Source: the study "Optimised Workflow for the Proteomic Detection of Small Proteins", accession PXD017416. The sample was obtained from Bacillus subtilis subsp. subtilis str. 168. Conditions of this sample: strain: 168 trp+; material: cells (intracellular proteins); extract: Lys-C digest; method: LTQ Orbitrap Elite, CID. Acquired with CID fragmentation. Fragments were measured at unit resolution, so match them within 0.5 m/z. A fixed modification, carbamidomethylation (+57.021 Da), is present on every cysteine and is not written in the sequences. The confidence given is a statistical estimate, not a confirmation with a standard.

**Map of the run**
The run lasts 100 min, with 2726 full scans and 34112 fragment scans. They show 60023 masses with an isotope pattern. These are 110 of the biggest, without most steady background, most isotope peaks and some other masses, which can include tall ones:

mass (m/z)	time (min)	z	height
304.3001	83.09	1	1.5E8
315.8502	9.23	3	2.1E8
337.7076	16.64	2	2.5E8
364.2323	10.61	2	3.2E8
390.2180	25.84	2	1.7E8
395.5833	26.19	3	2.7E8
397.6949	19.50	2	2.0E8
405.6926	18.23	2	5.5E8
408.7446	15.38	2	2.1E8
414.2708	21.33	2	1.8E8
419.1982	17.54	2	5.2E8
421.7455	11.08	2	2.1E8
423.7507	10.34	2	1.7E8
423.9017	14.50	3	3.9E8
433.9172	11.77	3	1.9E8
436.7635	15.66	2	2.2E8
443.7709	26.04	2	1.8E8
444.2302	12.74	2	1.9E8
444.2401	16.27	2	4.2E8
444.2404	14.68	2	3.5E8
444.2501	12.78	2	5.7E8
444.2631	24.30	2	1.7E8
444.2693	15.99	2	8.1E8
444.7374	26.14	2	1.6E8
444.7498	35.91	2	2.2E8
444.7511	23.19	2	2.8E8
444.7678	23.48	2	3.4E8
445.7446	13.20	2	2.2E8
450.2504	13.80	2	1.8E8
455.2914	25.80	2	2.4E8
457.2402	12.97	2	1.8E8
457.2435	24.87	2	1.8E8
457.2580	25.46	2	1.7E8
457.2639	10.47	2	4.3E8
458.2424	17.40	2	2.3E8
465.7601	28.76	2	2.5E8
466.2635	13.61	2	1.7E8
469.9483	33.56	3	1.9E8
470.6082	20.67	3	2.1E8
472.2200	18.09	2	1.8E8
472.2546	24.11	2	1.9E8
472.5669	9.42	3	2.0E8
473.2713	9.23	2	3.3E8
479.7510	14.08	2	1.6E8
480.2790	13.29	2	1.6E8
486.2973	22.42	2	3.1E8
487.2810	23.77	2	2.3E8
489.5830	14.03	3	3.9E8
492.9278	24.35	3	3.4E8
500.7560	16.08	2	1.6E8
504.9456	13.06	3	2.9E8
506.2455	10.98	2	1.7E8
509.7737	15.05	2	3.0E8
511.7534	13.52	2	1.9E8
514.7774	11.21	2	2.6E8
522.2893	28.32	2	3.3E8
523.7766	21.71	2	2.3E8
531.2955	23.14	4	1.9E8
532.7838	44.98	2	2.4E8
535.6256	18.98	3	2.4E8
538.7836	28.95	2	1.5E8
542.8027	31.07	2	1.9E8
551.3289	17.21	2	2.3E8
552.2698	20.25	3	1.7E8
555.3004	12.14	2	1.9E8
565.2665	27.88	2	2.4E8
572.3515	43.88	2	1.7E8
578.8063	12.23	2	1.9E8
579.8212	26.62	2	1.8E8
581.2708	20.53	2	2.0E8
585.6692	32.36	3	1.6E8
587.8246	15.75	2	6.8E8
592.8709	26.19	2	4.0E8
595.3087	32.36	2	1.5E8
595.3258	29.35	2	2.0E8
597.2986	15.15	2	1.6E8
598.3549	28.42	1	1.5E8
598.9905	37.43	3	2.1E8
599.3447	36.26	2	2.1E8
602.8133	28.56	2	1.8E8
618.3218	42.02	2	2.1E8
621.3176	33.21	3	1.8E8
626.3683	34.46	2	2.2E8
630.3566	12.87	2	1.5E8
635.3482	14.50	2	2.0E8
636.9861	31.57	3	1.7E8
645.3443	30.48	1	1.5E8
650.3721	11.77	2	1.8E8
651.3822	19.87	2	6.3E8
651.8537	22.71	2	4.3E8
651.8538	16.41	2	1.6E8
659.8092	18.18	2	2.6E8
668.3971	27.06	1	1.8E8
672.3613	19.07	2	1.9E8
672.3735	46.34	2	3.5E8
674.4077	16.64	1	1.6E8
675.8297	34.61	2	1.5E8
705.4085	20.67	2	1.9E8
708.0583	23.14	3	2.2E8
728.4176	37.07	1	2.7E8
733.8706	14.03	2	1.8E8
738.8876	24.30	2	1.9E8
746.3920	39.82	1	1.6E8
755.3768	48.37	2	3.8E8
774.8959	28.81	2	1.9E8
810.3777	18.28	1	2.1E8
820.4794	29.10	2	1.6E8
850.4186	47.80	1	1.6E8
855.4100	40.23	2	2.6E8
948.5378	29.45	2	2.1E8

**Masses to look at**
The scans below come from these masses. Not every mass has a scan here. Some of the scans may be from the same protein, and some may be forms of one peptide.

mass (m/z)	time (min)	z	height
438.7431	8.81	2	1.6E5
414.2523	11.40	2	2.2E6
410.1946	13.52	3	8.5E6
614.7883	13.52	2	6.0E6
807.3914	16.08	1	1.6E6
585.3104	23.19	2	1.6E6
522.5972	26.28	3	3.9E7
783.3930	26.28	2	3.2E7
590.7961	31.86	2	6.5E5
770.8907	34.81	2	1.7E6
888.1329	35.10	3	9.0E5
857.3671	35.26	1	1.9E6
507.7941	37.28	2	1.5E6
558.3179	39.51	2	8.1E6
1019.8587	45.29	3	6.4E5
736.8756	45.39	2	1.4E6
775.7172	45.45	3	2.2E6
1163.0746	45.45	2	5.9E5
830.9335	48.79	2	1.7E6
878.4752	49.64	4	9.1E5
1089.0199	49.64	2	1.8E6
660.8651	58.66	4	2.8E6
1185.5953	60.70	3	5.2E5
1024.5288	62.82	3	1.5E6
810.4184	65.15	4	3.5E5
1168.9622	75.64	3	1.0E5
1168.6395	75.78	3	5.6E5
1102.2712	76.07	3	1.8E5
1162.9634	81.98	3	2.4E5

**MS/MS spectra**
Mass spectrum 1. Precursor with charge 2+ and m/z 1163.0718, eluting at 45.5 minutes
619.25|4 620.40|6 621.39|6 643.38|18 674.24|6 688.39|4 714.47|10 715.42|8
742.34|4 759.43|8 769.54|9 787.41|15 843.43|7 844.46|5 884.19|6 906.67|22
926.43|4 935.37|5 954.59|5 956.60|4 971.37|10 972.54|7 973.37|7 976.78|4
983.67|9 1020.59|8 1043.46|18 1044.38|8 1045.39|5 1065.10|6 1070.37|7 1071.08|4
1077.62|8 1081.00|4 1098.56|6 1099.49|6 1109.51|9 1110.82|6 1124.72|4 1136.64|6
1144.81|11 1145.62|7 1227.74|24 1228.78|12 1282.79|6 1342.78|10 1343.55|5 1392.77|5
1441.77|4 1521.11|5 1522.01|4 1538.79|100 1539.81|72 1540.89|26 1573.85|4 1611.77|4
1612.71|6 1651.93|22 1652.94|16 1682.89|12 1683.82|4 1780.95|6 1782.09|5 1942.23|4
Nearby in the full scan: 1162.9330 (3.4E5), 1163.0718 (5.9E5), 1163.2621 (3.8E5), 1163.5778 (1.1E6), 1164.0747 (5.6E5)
Fragment matches: 643.38 y5, 714.47 y6 +A, 843.43 y7 +E, 1043.46 y9 +AE, 1227.74 y11 +AL, 1342.78 y12 +D, 1441.77 y13 +V, 1538.79 y14 +P, 1651.93 y15 +L, 1780.95 y16 +E, 971.37 y17++ +C, 1020.59 y18++ +V, 674.24 b6, 787.41 b7 +L, 983.67 b9 +PV, 1098.56 b10 +D, 1282.79 b12 +AL, 1611.77 b15 +AEE, 1682.89 b16 +A, 954.59 y8-H2O, 769.54 b7-H2O, 759.43 a7, 844.46 y7 isotope, 1044.38 y9 isotope, 1228.78 y11 isotope, 1539.81 y14 isotope, 1652.94 y15 isotope, 1683.82 b16 isotope, 1782.09 y16 isotope
Candidates, best first:
1. GEVVCELPVDALAEEAPVYHK, high, 99%
Protein: Phosphoribosylformylglycinamidine synthase subunit PurL (purL, P12042)

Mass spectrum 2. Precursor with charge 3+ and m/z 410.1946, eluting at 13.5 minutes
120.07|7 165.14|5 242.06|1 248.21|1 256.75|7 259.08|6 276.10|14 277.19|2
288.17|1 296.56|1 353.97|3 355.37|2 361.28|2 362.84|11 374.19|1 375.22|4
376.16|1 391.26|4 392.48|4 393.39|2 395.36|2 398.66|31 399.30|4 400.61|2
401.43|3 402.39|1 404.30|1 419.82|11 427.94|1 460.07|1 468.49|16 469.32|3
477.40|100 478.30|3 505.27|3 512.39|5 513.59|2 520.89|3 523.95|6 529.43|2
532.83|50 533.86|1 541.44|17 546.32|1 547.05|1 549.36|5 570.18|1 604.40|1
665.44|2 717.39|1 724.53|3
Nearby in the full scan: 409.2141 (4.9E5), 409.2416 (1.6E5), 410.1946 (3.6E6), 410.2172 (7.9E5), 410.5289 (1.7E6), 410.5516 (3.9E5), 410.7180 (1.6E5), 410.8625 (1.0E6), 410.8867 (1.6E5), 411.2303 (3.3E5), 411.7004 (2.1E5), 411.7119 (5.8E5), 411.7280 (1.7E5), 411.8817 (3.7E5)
Fragment matches: 375.22 y3 +SIR, 512.39 y4 +H, 256.75 y4++, 724.53 y6 +PD, 362.84 y6++, 419.82 y7++ +N, 477.40 y8++ +D, 541.44 y9++ +Q, 276.10 b2 +FQ, 391.26 b3 +D, 505.27 b4 +N, 468.49 y8-H2O++, 259.08 b2-NH3, 376.16 y3 isotope, 513.59 y4 isotope
Candidates, best first:
1. FQDNPDHSIR, high, 99%
Protein: Uncharacterized sugar epimerase YhfK (yhfK, O07609)

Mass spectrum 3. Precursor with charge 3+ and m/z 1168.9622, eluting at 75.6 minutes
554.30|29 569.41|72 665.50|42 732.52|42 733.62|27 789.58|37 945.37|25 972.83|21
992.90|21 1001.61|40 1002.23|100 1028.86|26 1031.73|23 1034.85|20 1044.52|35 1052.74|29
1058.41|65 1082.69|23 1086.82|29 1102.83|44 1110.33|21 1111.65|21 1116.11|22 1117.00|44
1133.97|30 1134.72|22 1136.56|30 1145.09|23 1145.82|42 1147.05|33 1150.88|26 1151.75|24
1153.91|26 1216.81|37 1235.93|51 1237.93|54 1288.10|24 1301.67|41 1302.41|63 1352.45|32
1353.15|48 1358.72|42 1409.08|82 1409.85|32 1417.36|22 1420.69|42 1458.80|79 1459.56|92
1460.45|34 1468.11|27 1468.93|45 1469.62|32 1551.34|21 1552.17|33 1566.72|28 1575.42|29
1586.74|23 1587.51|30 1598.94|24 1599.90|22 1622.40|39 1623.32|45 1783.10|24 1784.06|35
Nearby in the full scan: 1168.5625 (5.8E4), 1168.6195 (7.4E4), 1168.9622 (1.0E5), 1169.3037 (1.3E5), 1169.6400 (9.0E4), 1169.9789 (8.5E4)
Fragment matches: 569.41 y5, 732.52 y6 +Y, 789.58 y7 +G, 1031.73 y9 +EI, 1145.82 y10 +N, 1216.81 y11 +A, 972.83 y18++, 1420.69 y27++, 1575.42 y30++ +PIV, 665.50 b7, 1145.09 b23++, 1237.93 b25++ +AN, 1302.41 b26++ +E, 1358.72 b27++ +I, 1468.93 b29++ +GY, 1623.32 b32++ +PVI, 1566.72 b31++ or y30-H2O++
Candidates, best first:
1. QAGVPIVPGSQGIIEN[Deamidated]VEEAVSLANEIGYPVIIK, very low, 30%
2. QAGVPIVPGSQ[Deamidated]GIIENVEEAVSLANEIGYPVIIK, very low, 30%
3. Q[Deamidated]AGVPIVPGSQGIIENVEEAVSLANEIGYPVIIK, very low, 10%
Localization is not certain.
Protein: Biotin carboxylase 1 (accC1, P49787), if the peptide is right

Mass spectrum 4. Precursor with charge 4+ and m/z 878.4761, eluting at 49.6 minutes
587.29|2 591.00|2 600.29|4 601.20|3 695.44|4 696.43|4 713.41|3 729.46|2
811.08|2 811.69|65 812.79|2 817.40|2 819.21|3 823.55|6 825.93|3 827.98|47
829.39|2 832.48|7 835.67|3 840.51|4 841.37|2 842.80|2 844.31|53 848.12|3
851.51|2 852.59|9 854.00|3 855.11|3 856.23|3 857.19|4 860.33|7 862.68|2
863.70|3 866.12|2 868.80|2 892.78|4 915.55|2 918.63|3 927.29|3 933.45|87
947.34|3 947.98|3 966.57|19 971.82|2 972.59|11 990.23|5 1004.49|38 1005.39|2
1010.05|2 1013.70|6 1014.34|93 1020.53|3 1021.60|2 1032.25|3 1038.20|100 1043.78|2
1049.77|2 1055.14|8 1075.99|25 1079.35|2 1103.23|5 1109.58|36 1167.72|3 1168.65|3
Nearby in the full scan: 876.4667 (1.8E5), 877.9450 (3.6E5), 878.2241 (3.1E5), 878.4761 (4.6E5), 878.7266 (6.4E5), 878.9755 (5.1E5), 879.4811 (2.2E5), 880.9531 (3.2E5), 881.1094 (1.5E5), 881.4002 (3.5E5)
Fragment matches: 915.55 y9, 972.59 y10 +G, 933.45 y27+++, 966.57 y28+++ +V, 1004.49 y29+++ +N, 1038.20 y30+++ +T, 1075.99 y31+++ +I, 713.41 b7, 1109.58 b21++ or y32+++
Candidates, best first:
1. ALTITNVPGSTLSREADYTLLLHAGPEIAVASTK selected as M+1, fairly high, 90%
Protein: Glutamine--fructose-6-phosphate aminotransferase [isomerizing] (glmS, P0CI73)

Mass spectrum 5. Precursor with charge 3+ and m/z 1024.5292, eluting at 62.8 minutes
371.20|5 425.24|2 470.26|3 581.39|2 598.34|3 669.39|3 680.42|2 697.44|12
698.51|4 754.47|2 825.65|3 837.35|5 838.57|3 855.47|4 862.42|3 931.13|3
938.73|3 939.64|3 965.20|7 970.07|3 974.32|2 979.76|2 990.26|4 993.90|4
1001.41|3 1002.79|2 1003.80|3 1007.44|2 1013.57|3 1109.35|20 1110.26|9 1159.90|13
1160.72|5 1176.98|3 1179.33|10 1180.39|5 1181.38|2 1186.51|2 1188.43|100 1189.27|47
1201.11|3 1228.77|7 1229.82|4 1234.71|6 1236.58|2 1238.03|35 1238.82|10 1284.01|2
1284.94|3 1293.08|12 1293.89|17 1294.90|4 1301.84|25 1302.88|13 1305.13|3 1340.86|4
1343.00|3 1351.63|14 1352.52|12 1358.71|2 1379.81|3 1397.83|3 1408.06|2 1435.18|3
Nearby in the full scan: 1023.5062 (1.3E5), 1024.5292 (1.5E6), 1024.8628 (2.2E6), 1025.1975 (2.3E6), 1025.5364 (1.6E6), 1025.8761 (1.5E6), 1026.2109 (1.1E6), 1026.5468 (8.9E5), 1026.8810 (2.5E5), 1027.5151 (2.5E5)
Fragment matches: 1379.81 y12, 938.73 y16++, 1109.35 y19++ +PDE, 1159.90 y20++ +T, 1188.43 y21++ +G, 1238.03 y22++ +V, 1301.84 y23++ +Q, 1351.63 y24++ +V, 371.20 b4, 470.26 b5 +V, 598.34 b6 +Q, 697.44 b7 +V, 754.47 b8 +G, 855.47 b9 +T, 931.13 b18++, 1179.33 y21-H2O++, 581.39 b6-NH3, 680.42 b7-NH3, 1293.08 y23-H2O++ or y23-NH3++, 698.51 b7 isotope
Candidates, best first:
1. AGEIVQVGTPDEILRNPANEFVEEFIGK, high, 99%
Protein: Glycine betaine/carnitine/choline transport ATP-binding protein OpuCA (opuCA, O34992)

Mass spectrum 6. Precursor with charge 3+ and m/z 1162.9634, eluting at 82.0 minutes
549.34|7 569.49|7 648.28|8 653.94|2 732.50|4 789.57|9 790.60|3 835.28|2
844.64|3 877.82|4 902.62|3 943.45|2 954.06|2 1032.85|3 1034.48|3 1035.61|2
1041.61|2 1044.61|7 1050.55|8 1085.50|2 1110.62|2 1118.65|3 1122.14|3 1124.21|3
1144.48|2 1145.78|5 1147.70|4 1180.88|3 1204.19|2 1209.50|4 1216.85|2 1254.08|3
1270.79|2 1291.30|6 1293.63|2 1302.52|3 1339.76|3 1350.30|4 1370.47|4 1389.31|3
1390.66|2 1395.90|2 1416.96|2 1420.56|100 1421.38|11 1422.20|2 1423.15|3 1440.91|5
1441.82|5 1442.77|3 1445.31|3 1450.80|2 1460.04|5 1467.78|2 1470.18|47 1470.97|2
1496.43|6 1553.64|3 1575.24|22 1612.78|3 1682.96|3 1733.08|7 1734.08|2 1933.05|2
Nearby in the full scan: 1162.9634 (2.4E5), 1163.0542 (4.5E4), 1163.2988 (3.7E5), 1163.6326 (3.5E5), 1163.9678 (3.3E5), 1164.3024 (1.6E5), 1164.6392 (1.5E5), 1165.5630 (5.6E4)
Fragment matches: 569.49 y5, 732.50 y6 +Y, 789.57 y7 +G, 902.62 y8 +I, 1145.78 y10 +NE, 1216.85 y11 +A, 1416.96 y13 +SL, 1420.56 y27++, 1470.18 y28++ +V, 1575.24 y30++ +PI, 549.34 b6, 648.28 b7 +V, 1450.80 b29-H2O++, 790.60 y7 isotope
Candidates, best first:
1. [Gln->pyro-Glu]-QAGVPIVPGSQGIIENVEEAVSLANEIGYPVIIK, fairly high, 90%
Protein: Biotin carboxylase 1 (accC1, P49787)

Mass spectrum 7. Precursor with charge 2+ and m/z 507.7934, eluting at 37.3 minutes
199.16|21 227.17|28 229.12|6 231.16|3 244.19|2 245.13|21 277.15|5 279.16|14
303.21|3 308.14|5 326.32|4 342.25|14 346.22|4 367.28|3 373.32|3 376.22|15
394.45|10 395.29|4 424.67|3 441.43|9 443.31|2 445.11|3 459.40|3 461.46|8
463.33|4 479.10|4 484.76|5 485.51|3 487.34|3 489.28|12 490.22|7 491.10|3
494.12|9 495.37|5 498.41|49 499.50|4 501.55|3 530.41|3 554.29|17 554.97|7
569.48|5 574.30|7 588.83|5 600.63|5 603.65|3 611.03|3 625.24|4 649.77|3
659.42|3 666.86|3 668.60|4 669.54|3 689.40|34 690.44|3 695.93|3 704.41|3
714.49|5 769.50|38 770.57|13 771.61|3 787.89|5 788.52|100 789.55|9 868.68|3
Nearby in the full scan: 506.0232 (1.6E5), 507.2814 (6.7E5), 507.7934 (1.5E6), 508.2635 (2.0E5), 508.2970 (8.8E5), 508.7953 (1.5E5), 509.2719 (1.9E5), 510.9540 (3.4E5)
Fragment matches: 346.22 y4, 574.30 y6 +LD, 689.40 y7 +D, 788.52 y8 +V, 227.17 b2 +LL, 326.32 b3 +V, 441.43 b4 +D, 554.29 b5 +L, 868.68 b9, 443.31 y5-H2O, 199.16 a2, 498.41 precursor-H2O++, 690.44 y7 isotope, 789.55 y8 isotope
Candidates, best first:
1. LLVDLDGAAK, high, 99%
Protein: Uncharacterized sugar epimerase YhfK (yhfK, O07609)

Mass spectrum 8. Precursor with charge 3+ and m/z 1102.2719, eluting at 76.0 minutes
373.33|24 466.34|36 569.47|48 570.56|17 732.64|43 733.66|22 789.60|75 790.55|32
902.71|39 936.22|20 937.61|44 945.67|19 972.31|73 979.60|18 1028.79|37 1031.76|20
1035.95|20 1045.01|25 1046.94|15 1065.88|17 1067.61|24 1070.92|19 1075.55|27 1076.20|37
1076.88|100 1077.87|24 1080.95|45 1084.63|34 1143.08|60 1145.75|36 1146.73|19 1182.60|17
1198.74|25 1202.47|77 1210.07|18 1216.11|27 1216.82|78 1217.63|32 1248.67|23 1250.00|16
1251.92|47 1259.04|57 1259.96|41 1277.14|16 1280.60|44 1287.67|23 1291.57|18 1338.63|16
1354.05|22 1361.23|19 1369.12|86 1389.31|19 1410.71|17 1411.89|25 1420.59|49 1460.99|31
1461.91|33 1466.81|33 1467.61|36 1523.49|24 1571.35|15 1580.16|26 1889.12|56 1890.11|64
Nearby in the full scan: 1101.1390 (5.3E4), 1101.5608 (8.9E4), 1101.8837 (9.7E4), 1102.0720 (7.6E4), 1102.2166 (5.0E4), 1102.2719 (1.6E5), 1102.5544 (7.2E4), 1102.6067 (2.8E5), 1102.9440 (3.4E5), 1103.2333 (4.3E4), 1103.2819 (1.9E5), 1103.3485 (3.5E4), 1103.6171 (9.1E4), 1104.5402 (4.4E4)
Relative to scan 6, the neutral mass is about 182.07 Da lighter. Recurring here: scan 6's y5, y6, y7, y8, y10, y11 and y27++. Shifted by that mass: scan 6's b7 to 466.34 (b5 here).
Fragment matches: 373.33 y3 +IIK, 569.47 y5 +PV, 732.64 y6 +Y, 789.60 y7 +G, 902.71 y8 +I, 1031.76 y9 +E, 1145.75 y10 +N, 1216.82 y11 +A, 1420.59 y27++, 466.34 b5, 1460.99 b15, 1889.12 b19, 1045.01 b21++ +SL, 1080.95 b22++ +A, 1202.47 b24++ +NE, 1259.04 b25++ +I, 1287.67 b26++ +G, 1369.12 b27++ +Y, 1466.81 b29++ +PV, 1523.49 b30++ +I, 1580.16 b31++ +I, 936.22 b19-H2O++, 979.60 b20-H2O++, 1250.00 b25-H2O++, 570.56 y5 isotope, 733.66 y6 isotope, 790.55 y7 isotope, 1146.73 y10 isotope, 1217.63 y11 isotope, 1890.11 b19 isotope
Candidates, best first:
1. GVPIVPGSQGIIENVEEAVSLANEIGYPVIIK, fairly high, 90%
Protein: Biotin carboxylase 1 (accC1, P49787)

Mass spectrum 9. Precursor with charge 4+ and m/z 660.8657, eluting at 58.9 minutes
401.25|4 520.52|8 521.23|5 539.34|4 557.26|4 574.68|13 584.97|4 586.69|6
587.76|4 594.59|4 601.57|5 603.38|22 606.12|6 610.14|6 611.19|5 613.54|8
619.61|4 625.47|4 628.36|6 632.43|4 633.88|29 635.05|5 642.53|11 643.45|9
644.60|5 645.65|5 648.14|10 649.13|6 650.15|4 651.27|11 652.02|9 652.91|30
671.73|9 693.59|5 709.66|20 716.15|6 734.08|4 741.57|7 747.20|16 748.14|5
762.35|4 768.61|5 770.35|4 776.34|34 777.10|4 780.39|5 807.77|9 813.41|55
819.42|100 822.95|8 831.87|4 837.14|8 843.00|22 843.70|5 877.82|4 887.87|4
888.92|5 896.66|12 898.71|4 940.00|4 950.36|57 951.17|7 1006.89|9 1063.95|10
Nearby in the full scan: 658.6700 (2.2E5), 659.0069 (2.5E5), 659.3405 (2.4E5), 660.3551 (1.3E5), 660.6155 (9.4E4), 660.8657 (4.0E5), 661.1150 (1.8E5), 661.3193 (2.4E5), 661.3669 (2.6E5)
Fragment matches: 557.26 y5, 780.39 y13++, 950.36 y16++ +PLE, 633.88 y16+++, 1006.89 y17++ +L, 671.73 y17+++, 1063.95 y18++ +N, 709.66 y18+++, 747.20 y19+++ +L, 776.34 y20+++ +S, 819.42 y21+++ +E, 843.00 y22+++ +A, 401.25 b4, 628.36 b6 +LN
Candidates, best first:
1. LAESLNLPLEQIMHMPQHILLAK selected as M+1, fairly high, 90%
Protein: Uncharacterized protein YycC (yycC, P37481)

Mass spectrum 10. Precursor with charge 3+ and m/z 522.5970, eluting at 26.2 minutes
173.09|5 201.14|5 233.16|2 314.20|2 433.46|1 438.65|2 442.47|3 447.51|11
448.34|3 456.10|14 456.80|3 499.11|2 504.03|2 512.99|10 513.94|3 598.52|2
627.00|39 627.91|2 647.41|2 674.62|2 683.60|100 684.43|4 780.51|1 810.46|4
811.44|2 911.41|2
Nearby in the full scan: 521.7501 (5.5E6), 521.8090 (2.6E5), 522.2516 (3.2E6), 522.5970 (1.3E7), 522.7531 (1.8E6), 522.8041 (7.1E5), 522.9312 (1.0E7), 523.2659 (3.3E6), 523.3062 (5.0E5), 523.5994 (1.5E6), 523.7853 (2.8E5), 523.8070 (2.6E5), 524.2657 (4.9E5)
Fragment matches: 598.52 y9++, 627.00 y10++ +G, 683.60 y11++ +I, 201.14 b2 +SL, 314.20 b3 +I, 447.51 y7-NH3++, 173.09 a2, 456.10 y7++ or y11+++
Candidates, best first:
1. SLIGERFTEEEQK, fairly high, 90%
Protein: Uncharacterized protein YkzF (ykzF, O31697)

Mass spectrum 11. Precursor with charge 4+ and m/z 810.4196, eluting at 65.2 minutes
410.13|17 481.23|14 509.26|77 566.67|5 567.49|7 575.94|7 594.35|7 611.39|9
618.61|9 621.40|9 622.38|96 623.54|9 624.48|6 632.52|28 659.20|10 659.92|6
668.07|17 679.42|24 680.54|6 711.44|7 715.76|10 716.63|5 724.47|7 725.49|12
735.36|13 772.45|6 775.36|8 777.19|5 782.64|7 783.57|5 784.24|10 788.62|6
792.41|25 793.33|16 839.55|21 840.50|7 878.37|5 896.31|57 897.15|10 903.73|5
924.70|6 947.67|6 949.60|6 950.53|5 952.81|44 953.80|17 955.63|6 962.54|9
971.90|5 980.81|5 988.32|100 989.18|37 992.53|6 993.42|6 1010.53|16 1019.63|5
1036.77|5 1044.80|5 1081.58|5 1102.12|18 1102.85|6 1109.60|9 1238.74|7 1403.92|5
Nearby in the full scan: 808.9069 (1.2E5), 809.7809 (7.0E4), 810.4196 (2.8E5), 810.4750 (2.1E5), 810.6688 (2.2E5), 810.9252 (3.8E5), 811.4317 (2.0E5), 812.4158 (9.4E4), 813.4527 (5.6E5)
Fragment matches: 839.55 y14++, 896.31 y15++ +I, 952.81 y16++ +I, 988.32 y17++ +A, 659.20 y17+++, 1044.80 y18++ +I, 949.60 b8, 575.94 b10++ +SN, 632.52 b11++ +I, 668.07 b12++ +A, 724.47 b13++ +I
Candidates, best first:
1. NNEHLDILSNIAIICSEEENIERLISAK selected as M+1, medium, 65%
2. NNEHLDILSNIAIICSEEEN[Deamidated]IERLISAK, very low, 20%
Deamidation and a 13C precursor both add about 1 Da.
Protein: Mannitol-specific phosphotransferase enzyme IIA component (mtlF, C0H3V2)

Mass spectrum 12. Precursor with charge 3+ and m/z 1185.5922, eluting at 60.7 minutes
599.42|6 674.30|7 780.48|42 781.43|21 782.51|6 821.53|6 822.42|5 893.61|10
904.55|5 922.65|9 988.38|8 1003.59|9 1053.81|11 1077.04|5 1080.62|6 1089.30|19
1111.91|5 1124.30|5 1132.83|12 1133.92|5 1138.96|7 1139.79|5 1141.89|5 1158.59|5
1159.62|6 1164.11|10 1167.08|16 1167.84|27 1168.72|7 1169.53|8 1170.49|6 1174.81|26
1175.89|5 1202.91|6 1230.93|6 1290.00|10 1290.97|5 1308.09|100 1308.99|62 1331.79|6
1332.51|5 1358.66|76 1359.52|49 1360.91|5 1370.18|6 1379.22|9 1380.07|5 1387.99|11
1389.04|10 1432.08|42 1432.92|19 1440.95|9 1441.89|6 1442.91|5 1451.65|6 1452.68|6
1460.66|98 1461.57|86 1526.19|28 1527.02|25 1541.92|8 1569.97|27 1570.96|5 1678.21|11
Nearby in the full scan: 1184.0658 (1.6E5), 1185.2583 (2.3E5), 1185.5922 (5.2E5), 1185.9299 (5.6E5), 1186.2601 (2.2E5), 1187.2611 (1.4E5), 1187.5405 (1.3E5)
Fragment matches: 780.48 y6, 893.61 y7 +I, 1174.81 y10 +PAL, 1290.00 y11 +D, 1167.84 y22++, 1308.09 y25++ +PLA, 1358.66 y26++ +T, 1432.08 y27++ +F, 1460.66 y28++ +G, 1526.19 y29++ +M, 1569.97 y30++ +S, 1678.21 y32++ +DT, 1077.04 b22++, 1331.79 b27++, 674.30 b7-H2O, 821.53 b8-H2O, 922.65 b9-H2O, 1379.22 b28-H2O++, 781.43 y6 isotope, 1175.89 y10 isotope, 1290.97 y11 isotope
Candidates, best first:
1. SIDTSMGFTPLAGVAMGTRSGN[Deamidated]IDPALIPYIMEK, fairly high, 85%
Protein: Acetate kinase (ackA, P37877)

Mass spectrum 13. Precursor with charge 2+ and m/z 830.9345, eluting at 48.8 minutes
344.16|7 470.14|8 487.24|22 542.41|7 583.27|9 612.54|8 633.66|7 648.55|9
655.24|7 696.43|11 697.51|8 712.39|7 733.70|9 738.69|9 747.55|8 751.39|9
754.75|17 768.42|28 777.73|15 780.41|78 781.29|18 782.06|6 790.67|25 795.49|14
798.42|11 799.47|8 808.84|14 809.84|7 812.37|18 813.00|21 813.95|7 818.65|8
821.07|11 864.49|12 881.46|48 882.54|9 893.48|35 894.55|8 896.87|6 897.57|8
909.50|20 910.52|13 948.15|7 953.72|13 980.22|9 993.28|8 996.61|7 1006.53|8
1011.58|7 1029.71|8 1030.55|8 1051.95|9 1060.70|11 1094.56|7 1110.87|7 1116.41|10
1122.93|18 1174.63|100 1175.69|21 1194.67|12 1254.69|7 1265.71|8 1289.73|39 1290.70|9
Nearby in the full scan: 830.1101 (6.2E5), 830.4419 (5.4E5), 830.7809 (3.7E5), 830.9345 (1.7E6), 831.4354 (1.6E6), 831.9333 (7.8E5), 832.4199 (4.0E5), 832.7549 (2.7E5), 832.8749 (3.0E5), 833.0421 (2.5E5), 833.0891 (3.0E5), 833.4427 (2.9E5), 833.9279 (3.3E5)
Against scan 12, this peptide measures about 1893.90 Da lighter. The peaks in common include that scan's y6, y7, y10 and y11.
Fragment matches: 780.41 y6, 893.48 y7 +I, 1006.53 y8 +L, 1174.63 y10 +PA, 1289.73 y11 +D, 487.24 b5, 655.24 b7 +PA, 768.42 b8 +L, 881.46 b9 +I, 1254.69 b12 +PYI, 470.14 b5-NH3, 751.39 b8-NH3, 864.49 b9-NH3, 344.16 a4, 781.29 y6 isotope, 882.54 b9 isotope, 894.55 y7 isotope, 1175.69 y10 isotope, 1290.70 y11 isotope
Candidates, best first:
1. SGNIDPALIPYIMEK, fairly high, 90%
Protein: Acetate kinase (ackA, P37877)

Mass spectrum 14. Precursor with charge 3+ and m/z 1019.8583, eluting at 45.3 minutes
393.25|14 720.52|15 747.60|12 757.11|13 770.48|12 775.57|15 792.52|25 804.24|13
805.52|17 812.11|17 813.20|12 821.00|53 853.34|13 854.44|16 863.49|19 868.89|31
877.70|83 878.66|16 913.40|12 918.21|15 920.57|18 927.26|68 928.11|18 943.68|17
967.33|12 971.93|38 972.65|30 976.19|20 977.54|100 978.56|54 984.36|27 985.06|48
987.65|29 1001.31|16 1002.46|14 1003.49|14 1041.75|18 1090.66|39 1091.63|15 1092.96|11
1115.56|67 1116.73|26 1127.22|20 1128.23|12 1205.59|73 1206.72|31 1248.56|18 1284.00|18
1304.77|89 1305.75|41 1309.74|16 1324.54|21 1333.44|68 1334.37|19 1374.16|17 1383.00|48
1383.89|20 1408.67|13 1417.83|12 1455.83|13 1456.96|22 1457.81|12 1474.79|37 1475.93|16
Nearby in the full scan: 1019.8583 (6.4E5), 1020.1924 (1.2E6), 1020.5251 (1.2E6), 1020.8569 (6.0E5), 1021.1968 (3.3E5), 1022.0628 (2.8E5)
Fragment matches: 393.25 y3 +VFK, 805.52 y7, 920.57 y8 +D, 977.54 y9 +G, 1090.66 y10 +I, 1205.59 y11 +D, 1304.77 y12 +V, 1417.83 y13 +I, 1474.79 y14 +G, 943.68 y19++, 971.93 y20++ +G, 1092.96 y22++ +LQ, 987.65 b9, 1115.56 b10 +Q, 757.11 b15++, 792.52 b16++ +A, 821.00 b17++ +G, 877.70 b18++ +I, 927.26 b19++ +V, 1127.22 b23++, 1284.00 b26++ +NQA, 1333.44 b27++ +V, 1383.00 b28++ +V, 1309.74 b13-NH3, 812.11 b17-H2O++, 918.21 b19-H2O++, 1455.83 b14 or y29++, 978.56 y9 isotope, 1091.63 y10 isotope, 1116.73 b10 isotope, 1206.72 y11 isotope, 1305.75 y12 isotope, 1475.93 y14 isotope
Candidates, best first:
1. FPTSGERVLQGPGEGAGIVDIGDNQAVVFK, high, 99%
Protein: Phosphoribosylformylglycinamidine synthase subunit PurL (purL, P12042)

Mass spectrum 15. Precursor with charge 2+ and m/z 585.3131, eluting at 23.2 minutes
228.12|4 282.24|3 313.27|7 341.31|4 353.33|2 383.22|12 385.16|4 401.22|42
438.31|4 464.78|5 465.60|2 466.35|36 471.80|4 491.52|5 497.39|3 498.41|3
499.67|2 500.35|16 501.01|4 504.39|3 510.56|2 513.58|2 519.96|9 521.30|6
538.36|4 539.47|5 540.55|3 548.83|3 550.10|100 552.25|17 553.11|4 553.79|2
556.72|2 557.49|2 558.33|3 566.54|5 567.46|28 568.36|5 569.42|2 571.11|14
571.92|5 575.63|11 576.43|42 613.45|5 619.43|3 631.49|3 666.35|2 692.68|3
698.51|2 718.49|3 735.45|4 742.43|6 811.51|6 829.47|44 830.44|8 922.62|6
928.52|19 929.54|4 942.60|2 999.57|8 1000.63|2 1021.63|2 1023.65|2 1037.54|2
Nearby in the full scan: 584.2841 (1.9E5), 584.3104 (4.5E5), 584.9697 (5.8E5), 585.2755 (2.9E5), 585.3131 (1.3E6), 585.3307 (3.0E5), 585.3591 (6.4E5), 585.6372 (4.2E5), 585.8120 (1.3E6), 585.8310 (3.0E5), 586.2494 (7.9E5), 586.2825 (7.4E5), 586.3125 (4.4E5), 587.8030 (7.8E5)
Fragment matches: 385.16 y3 +HTK, 498.41 y4 +L, 613.45 y5 +D, 742.43 y6 +E, 829.47 y7 +S, 942.60 y8 +I, 999.57 y9 +G, 500.35 y9++, 228.12 b3 +GLG, 341.31 b4 +I, 557.49 b6 +SE, 922.62 b9 +DLH, 1023.65 b10 +T, 811.51 y7-H2O, 539.47 b6-H2O, 313.27 a4, 576.43 precursor-H2O++, 830.44 y7 isotope, 1000.63 y9 isotope
Candidates, best first:
1. GLGISEDLHTK, high, 99%
Protein: Uncharacterized ABC transporter ATP-binding protein YkpA (ykpA, O31716)

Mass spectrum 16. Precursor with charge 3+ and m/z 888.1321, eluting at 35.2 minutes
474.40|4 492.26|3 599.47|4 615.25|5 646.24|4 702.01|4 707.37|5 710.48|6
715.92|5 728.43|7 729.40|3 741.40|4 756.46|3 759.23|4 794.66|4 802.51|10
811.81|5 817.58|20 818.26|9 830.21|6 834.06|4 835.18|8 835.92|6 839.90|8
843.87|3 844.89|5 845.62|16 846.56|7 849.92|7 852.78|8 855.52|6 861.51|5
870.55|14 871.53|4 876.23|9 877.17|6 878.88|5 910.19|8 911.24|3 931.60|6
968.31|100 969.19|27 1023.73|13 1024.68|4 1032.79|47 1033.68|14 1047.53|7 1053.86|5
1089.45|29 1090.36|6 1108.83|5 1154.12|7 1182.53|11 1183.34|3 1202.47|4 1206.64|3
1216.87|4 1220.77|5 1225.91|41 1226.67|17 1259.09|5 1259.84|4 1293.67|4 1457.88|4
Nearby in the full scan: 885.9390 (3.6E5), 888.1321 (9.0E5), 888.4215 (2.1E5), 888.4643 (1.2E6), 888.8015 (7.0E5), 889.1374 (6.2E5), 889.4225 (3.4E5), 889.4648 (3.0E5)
Fragment matches: 968.31 y18++, 1032.79 y19++ +E, 1089.45 y20++ +I, 1225.91 y23++ +SGE, 817.58 y23+++, 599.47 b6, 728.43 b7 +E, 1023.73 y19-H2O++, 1182.53 y22++ or y11-H2O, 729.40 b7 isotope
Candidates, best first:
1. VLSGEIEPQTGDVHMSPGERLAVLK, fairly high, 90%
Protein: Uncharacterized ABC transporter ATP-binding protein YkpA (ykpA, O31716)

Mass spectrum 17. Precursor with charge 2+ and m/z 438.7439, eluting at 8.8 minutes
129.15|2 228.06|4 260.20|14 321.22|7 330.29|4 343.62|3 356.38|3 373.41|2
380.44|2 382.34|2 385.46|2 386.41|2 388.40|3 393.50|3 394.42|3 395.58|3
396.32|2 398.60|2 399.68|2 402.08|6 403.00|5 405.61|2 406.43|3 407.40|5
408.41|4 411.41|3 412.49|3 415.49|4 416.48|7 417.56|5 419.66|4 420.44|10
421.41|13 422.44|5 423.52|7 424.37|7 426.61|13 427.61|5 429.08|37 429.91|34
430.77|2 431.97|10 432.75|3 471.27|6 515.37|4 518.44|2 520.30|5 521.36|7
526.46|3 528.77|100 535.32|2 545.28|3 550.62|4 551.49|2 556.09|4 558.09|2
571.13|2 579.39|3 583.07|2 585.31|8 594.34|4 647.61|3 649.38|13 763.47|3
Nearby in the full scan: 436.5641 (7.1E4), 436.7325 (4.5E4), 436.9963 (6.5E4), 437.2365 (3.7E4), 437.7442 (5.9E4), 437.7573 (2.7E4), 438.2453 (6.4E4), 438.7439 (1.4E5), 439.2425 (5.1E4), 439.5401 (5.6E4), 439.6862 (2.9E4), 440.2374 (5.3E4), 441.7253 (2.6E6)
Fragment matches: 321.22 y3 +SSK, 420.44 y4 +V, 521.36 y5 +T, 649.38 y6 +Q, 763.47 y7 +N, 228.06 b2 +LN, 356.38 b3 +Q
Candidates, best first:
1. LNQTVSSK, fairly high, 95%
Protein: Mannitol-specific phosphotransferase enzyme IIA component (mtlF, C0H3V2)

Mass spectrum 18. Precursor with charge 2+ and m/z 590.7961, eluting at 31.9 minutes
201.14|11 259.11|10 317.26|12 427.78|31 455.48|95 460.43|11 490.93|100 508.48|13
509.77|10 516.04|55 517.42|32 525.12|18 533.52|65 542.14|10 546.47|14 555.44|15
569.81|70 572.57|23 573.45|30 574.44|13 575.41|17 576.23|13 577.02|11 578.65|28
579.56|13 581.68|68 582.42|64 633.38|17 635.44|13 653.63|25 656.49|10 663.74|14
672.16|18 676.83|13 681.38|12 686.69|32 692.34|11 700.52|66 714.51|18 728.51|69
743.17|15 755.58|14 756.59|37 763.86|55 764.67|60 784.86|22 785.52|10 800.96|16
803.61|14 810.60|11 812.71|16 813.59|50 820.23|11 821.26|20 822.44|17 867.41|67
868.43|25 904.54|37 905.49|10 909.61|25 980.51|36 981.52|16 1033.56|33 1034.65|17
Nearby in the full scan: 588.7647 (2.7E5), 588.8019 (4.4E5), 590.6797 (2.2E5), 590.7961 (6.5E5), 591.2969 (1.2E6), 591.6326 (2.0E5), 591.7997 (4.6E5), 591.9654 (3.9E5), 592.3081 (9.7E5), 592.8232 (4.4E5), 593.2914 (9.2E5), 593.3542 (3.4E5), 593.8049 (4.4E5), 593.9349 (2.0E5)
Fragment matches: 525.12 y4, 681.38 y5 +R, 867.41 y7 +GE, 980.51 y8 +I, 490.93 y8++, 201.14 b2 +SL, 656.49 b6, 803.61 b7 +F, 904.54 b8 +T, 1033.56 b9 +E, 517.42 b9++, 259.11 y2-H2O, 785.52 b7-H2O, 581.68 precursor-H2O++, 868.43 y7 isotope, 905.49 b8 isotope, 981.52 y8 isotope, 1034.65 b9 isotope
Candidates, best first:
1. SLIGERFTEE, high, 99%
Protein: Uncharacterized protein YkzF (ykzF, O31697)

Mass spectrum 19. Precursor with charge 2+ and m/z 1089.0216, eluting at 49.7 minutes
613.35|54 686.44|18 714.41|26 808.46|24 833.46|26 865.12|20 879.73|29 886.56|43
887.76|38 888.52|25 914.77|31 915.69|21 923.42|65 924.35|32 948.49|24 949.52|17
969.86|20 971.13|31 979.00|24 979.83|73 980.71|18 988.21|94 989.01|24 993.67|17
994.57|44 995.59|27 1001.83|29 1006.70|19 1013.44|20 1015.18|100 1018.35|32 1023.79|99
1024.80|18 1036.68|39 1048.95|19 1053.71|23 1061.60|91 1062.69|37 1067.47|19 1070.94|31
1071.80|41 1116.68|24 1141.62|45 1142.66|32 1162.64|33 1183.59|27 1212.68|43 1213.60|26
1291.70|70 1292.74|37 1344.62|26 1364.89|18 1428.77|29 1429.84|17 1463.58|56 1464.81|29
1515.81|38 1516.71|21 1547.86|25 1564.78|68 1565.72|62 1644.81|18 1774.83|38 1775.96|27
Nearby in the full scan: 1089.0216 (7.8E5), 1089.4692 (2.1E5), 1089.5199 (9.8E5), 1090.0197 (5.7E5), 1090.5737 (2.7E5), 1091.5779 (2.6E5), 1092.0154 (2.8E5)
Fragment matches: 613.35 y6, 714.41 y7 +T, 886.56 y9 +GD, 1116.68 y11 +TE, 1344.62 y13 +DL, 686.44 b6, 833.46 b7 +F, 948.49 b8 +D, 1061.60 b9 +L, 1162.64 b10 +T, 1291.70 b11 +E, 1463.58 b13 +GD, 1564.78 b14 +T, 1774.83 b16 +PI, 988.21 b18++ +AE, 1023.79 b19++ +A, 1644.81 b15-NH3, 949.52 b8 isotope, 1062.69 b9 isotope, 1292.74 b11 isotope, 1565.72 b14 isotope, 1775.96 b16 isotope
Candidates, best first:
1. NTENRAFDLTEGDTPIAEAL, high, 99%
Protein: Uncharacterized sugar epimerase YhfK (yhfK, O07609)

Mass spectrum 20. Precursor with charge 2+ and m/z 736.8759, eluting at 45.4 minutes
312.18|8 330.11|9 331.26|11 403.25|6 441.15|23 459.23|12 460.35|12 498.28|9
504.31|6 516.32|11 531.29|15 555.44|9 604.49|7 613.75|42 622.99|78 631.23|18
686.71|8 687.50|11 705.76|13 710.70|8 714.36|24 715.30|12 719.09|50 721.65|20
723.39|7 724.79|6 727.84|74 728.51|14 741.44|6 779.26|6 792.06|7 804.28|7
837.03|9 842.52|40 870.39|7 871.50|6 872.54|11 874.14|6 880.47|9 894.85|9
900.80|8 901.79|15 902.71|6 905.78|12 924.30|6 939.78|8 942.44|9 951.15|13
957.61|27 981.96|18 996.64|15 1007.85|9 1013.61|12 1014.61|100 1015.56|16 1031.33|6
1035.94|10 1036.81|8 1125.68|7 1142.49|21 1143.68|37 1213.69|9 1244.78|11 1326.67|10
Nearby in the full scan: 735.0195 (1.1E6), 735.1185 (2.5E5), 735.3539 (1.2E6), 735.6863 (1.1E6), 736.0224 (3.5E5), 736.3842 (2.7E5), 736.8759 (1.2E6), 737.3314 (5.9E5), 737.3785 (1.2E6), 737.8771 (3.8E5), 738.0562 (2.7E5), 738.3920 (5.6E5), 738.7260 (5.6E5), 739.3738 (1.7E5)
Fragment matches: 331.26 y3 +ALK, 460.35 y4 +E, 531.29 y5 +A, 741.44 y7 +PI, 842.52 y8 +T, 957.61 y9 +D, 1014.61 y10 +G, 1143.68 y11 +E, 1244.78 y12 +T, 622.99 y12++, 330.11 b3 +DLT, 459.23 b4 +E, 516.32 b5 +G, 631.23 b6 +D, 942.44 b9 +TPI, 1013.61 b10 +A, 1142.49 b11 +E, 1213.69 b12 +A, 1326.67 b13 +L, 723.39 y7-H2O, 1125.68 y11-H2O, 312.18 b3-H2O, 441.15 b4-H2O, 498.28 b5-H2O, 714.36 b7-H2O, 727.84 precursor-H2O++, 715.30 b7-H2O isotope, 1015.56 y10 isotope
Candidates, best first:
1. DLTEGDTPIAEALK, high, 99%
Protein: Uncharacterized sugar epimerase YhfK (yhfK, O07609)

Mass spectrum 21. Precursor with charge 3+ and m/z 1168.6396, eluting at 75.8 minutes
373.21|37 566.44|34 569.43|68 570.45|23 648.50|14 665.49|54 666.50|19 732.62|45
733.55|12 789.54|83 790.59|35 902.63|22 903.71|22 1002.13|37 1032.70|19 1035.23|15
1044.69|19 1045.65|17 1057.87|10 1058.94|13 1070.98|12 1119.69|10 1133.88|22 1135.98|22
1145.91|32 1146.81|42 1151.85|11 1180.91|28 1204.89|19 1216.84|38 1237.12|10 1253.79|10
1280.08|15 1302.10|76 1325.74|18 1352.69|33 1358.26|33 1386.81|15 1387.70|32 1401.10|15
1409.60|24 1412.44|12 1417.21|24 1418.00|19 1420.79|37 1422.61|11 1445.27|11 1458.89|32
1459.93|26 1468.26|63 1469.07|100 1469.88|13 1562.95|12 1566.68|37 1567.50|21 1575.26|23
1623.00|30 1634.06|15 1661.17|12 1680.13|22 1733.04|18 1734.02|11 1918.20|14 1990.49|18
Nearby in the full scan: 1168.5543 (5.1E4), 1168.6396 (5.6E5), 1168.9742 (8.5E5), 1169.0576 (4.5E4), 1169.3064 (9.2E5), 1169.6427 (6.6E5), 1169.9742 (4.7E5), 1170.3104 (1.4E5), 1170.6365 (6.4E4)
Relative to scan 6, the neutral mass is about 17.03 Da heavier. The peaks in common include that scan's y5, y6, y7, y8, y10, y11 and y30++. Moved by the same mass: scan 6's b6 to 566.44, b7 to 665.49.
Fragment matches: 373.21 y3 +IIK, 569.43 y5 +PV, 732.62 y6 +Y, 789.54 y7 +G, 902.63 y8 +I, 1145.91 y10 +NE, 1216.84 y11 +A, 1575.26 y30++, 566.44 b6, 665.49 b7 +V, 1204.89 b13, 1918.20 b19, 1044.69 b21++ +AV, 1237.12 b25++, 1302.10 b26++ +E, 1358.26 b27++ +I, 1386.81 b28++ +G, 1468.26 b29++ +Y, 1566.68 b31++ +PV, 1623.00 b32++ +I, 648.50 b7-NH3, 1135.98 b23-H2O++, 570.45 y5 isotope, 666.50 b7 isotope, 733.55 y6 isotope, 790.59 y7 isotope
Candidates, best first:
1. QAGVPIVPGSQGIIENVEEAVSLANEIGYPVIIK, fairly high, 90%
Protein: Biotin carboxylase 1 (accC1, P49787)

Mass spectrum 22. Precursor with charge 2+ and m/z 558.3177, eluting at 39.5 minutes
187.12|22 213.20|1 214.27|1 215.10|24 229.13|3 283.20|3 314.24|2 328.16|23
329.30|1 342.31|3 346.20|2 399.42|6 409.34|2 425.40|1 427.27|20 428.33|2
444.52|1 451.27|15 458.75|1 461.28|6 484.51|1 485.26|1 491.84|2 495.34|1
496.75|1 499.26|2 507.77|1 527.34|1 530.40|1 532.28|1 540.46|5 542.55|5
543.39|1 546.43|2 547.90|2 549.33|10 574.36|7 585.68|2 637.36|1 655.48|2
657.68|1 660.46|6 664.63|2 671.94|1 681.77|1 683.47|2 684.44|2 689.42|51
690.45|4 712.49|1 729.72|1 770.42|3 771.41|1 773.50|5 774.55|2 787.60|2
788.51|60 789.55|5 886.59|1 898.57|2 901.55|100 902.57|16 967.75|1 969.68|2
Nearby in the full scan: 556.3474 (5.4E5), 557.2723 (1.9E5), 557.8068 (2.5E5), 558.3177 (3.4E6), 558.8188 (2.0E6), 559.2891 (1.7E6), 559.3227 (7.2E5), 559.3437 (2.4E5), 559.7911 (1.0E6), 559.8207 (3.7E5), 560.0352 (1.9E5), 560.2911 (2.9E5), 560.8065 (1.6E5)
Compared with scan 7, the neutral mass is about 101.05 Da heavier. Recurring here: that scan's y4, y6, y7 and y8. Moved by the same mass: scan 7's b3 to 427.27 (b4 here), b4 to 542.55 (b5 here), b5 to 655.48 (b6 here), b9 to 969.68 (b10 here).
Fragment matches: 346.20 y4, 461.28 y5 +D, 574.36 y6 +L, 689.42 y7 +D, 788.51 y8 +V, 901.55 y9 +L, 451.27 y9++, 215.10 b2 +TL, 427.27 b4 +LV, 542.55 b5 +D, 655.48 b6 +L, 898.57 b9 +DGA, 969.68 b10 +A, 187.12 a2, 399.42 a4, 328.16 b3 or y4-H2O, 549.33 precursor-H2O++, 428.33 b4 isotope, 543.39 b5 isotope, 690.45 y7 isotope, 789.55 y8 isotope, 902.57 y9 isotope
Candidates, best first:
1. TLLVDLDGAAK, high, 99%
Protein: Uncharacterized sugar epimerase YhfK (yhfK, O07609)

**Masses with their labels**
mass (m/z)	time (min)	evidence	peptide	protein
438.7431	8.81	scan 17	LNQTVSSK	mtlF
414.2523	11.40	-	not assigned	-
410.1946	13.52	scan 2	FQDNPDHSIR	yhfK
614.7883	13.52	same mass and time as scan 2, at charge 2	FQDNPDHSIR	yhfK
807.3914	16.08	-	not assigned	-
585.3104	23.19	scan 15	GLGISEDLHTK	ykpA
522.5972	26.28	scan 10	SLIGERFTEEEQK	ykzF
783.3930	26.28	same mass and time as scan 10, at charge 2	SLIGERFTEEEQK	ykzF
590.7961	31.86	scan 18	SLIGERFTEE	ykzF
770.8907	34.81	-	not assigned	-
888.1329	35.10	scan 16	VLSGEIEPQTGDVHMSPGERLAVLK	ykpA
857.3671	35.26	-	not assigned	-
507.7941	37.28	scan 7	LLVDLDGAAK	yhfK
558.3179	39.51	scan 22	TLLVDLDGAAK	yhfK
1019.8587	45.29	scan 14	FPTSGERVLQGPGEGAGIVDIGDNQAVVFK	purL
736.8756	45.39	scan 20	DLTEGDTPIAEALK	yhfK
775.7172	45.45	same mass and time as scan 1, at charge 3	GEVVCELPVDALAEEAPVYHK	purL
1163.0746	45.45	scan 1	GEVVCELPVDALAEEAPVYHK	purL
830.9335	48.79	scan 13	SGNIDPALIPYIMEK	ackA
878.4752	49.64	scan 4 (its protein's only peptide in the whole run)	ALTITNVPGSTLSREADYTLLLHAGPEIAVASTK selected as M+1	glmS (rests on one peptide)
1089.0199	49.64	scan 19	NTENRAFDLTEGDTPIAEAL	yhfK
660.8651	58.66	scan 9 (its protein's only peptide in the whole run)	LAESLNLPLEQIMHMPQHILLAK selected as M+1	yycC (rests on one peptide)
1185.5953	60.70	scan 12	SIDTSMGFTPLAGVAMGTRSGN[Deamidated]IDPALIPYIMEK	ackA
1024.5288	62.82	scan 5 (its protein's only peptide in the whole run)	AGEIVQVGTPDEILRNPANEFVEEFIGK	opuCA (rests on one peptide)
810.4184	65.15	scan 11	NNEHLDILSNIAIICSEEENIERLISAK selected as M+1 (uncertain)	mtlF
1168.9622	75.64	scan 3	QAGVPIVPGSQGIIEN[Deamidated]VEEAVSLANEIGYPVIIK (only a guess)	accC1, if the peptide is right
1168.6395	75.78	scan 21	QAGVPIVPGSQGIIENVEEAVSLANEIGYPVIIK	accC1
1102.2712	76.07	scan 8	GVPIVPGSQGIIENVEEAVSLANEIGYPVIIK	accC1
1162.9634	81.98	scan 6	[Gln->pyro-Glu]-QAGVPIVPGSQGIIENVEEAVSLANEIGYPVIIK	accC1

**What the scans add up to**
- Scans 1 and 14: 2 peptides of Phosphoribosylformylglycinamidine synthase subunit PurL (purL, P12042). These scans cover residues 67-96 and 363-383 of its 742 residues.
- Scans 2, 7, 19, 20 and 22: 5 peptides of Uncharacterized sugar epimerase YhfK (yhfK, O07609). These scans cover residues 20-29, 85-95 and 192-212 of its 214 residues.
- Scans 6, 8 and 21: 2 peptides of Biotin carboxylase 1 (accC1, P49787). These scans cover residues 125-158 of its 450 residues. Scan 3 may belong here too.
- Scans 10 and 18: 2 peptides of Uncharacterized protein YkzF (ykzF, O31697). These scans cover residues 4-16 of its 65 residues.
- Scans 11 and 17: 2 peptides of Mannitol-specific phosphotransferase enzyme IIA component (mtlF, C0H3V2). These scans cover residues 11-18 and 103-130 of its 143 residues.
- Scans 12 and 13: 2 peptides of Acetate kinase (ackA, P37877). These scans cover residues 221-254 of its 395 residues.
- Scans 15 and 16: 2 peptides of Uncharacterized ABC transporter ATP-binding protein YkpA (ykpA, O31716). These scans cover residues 46-70 and 141-151 of its 540 residues.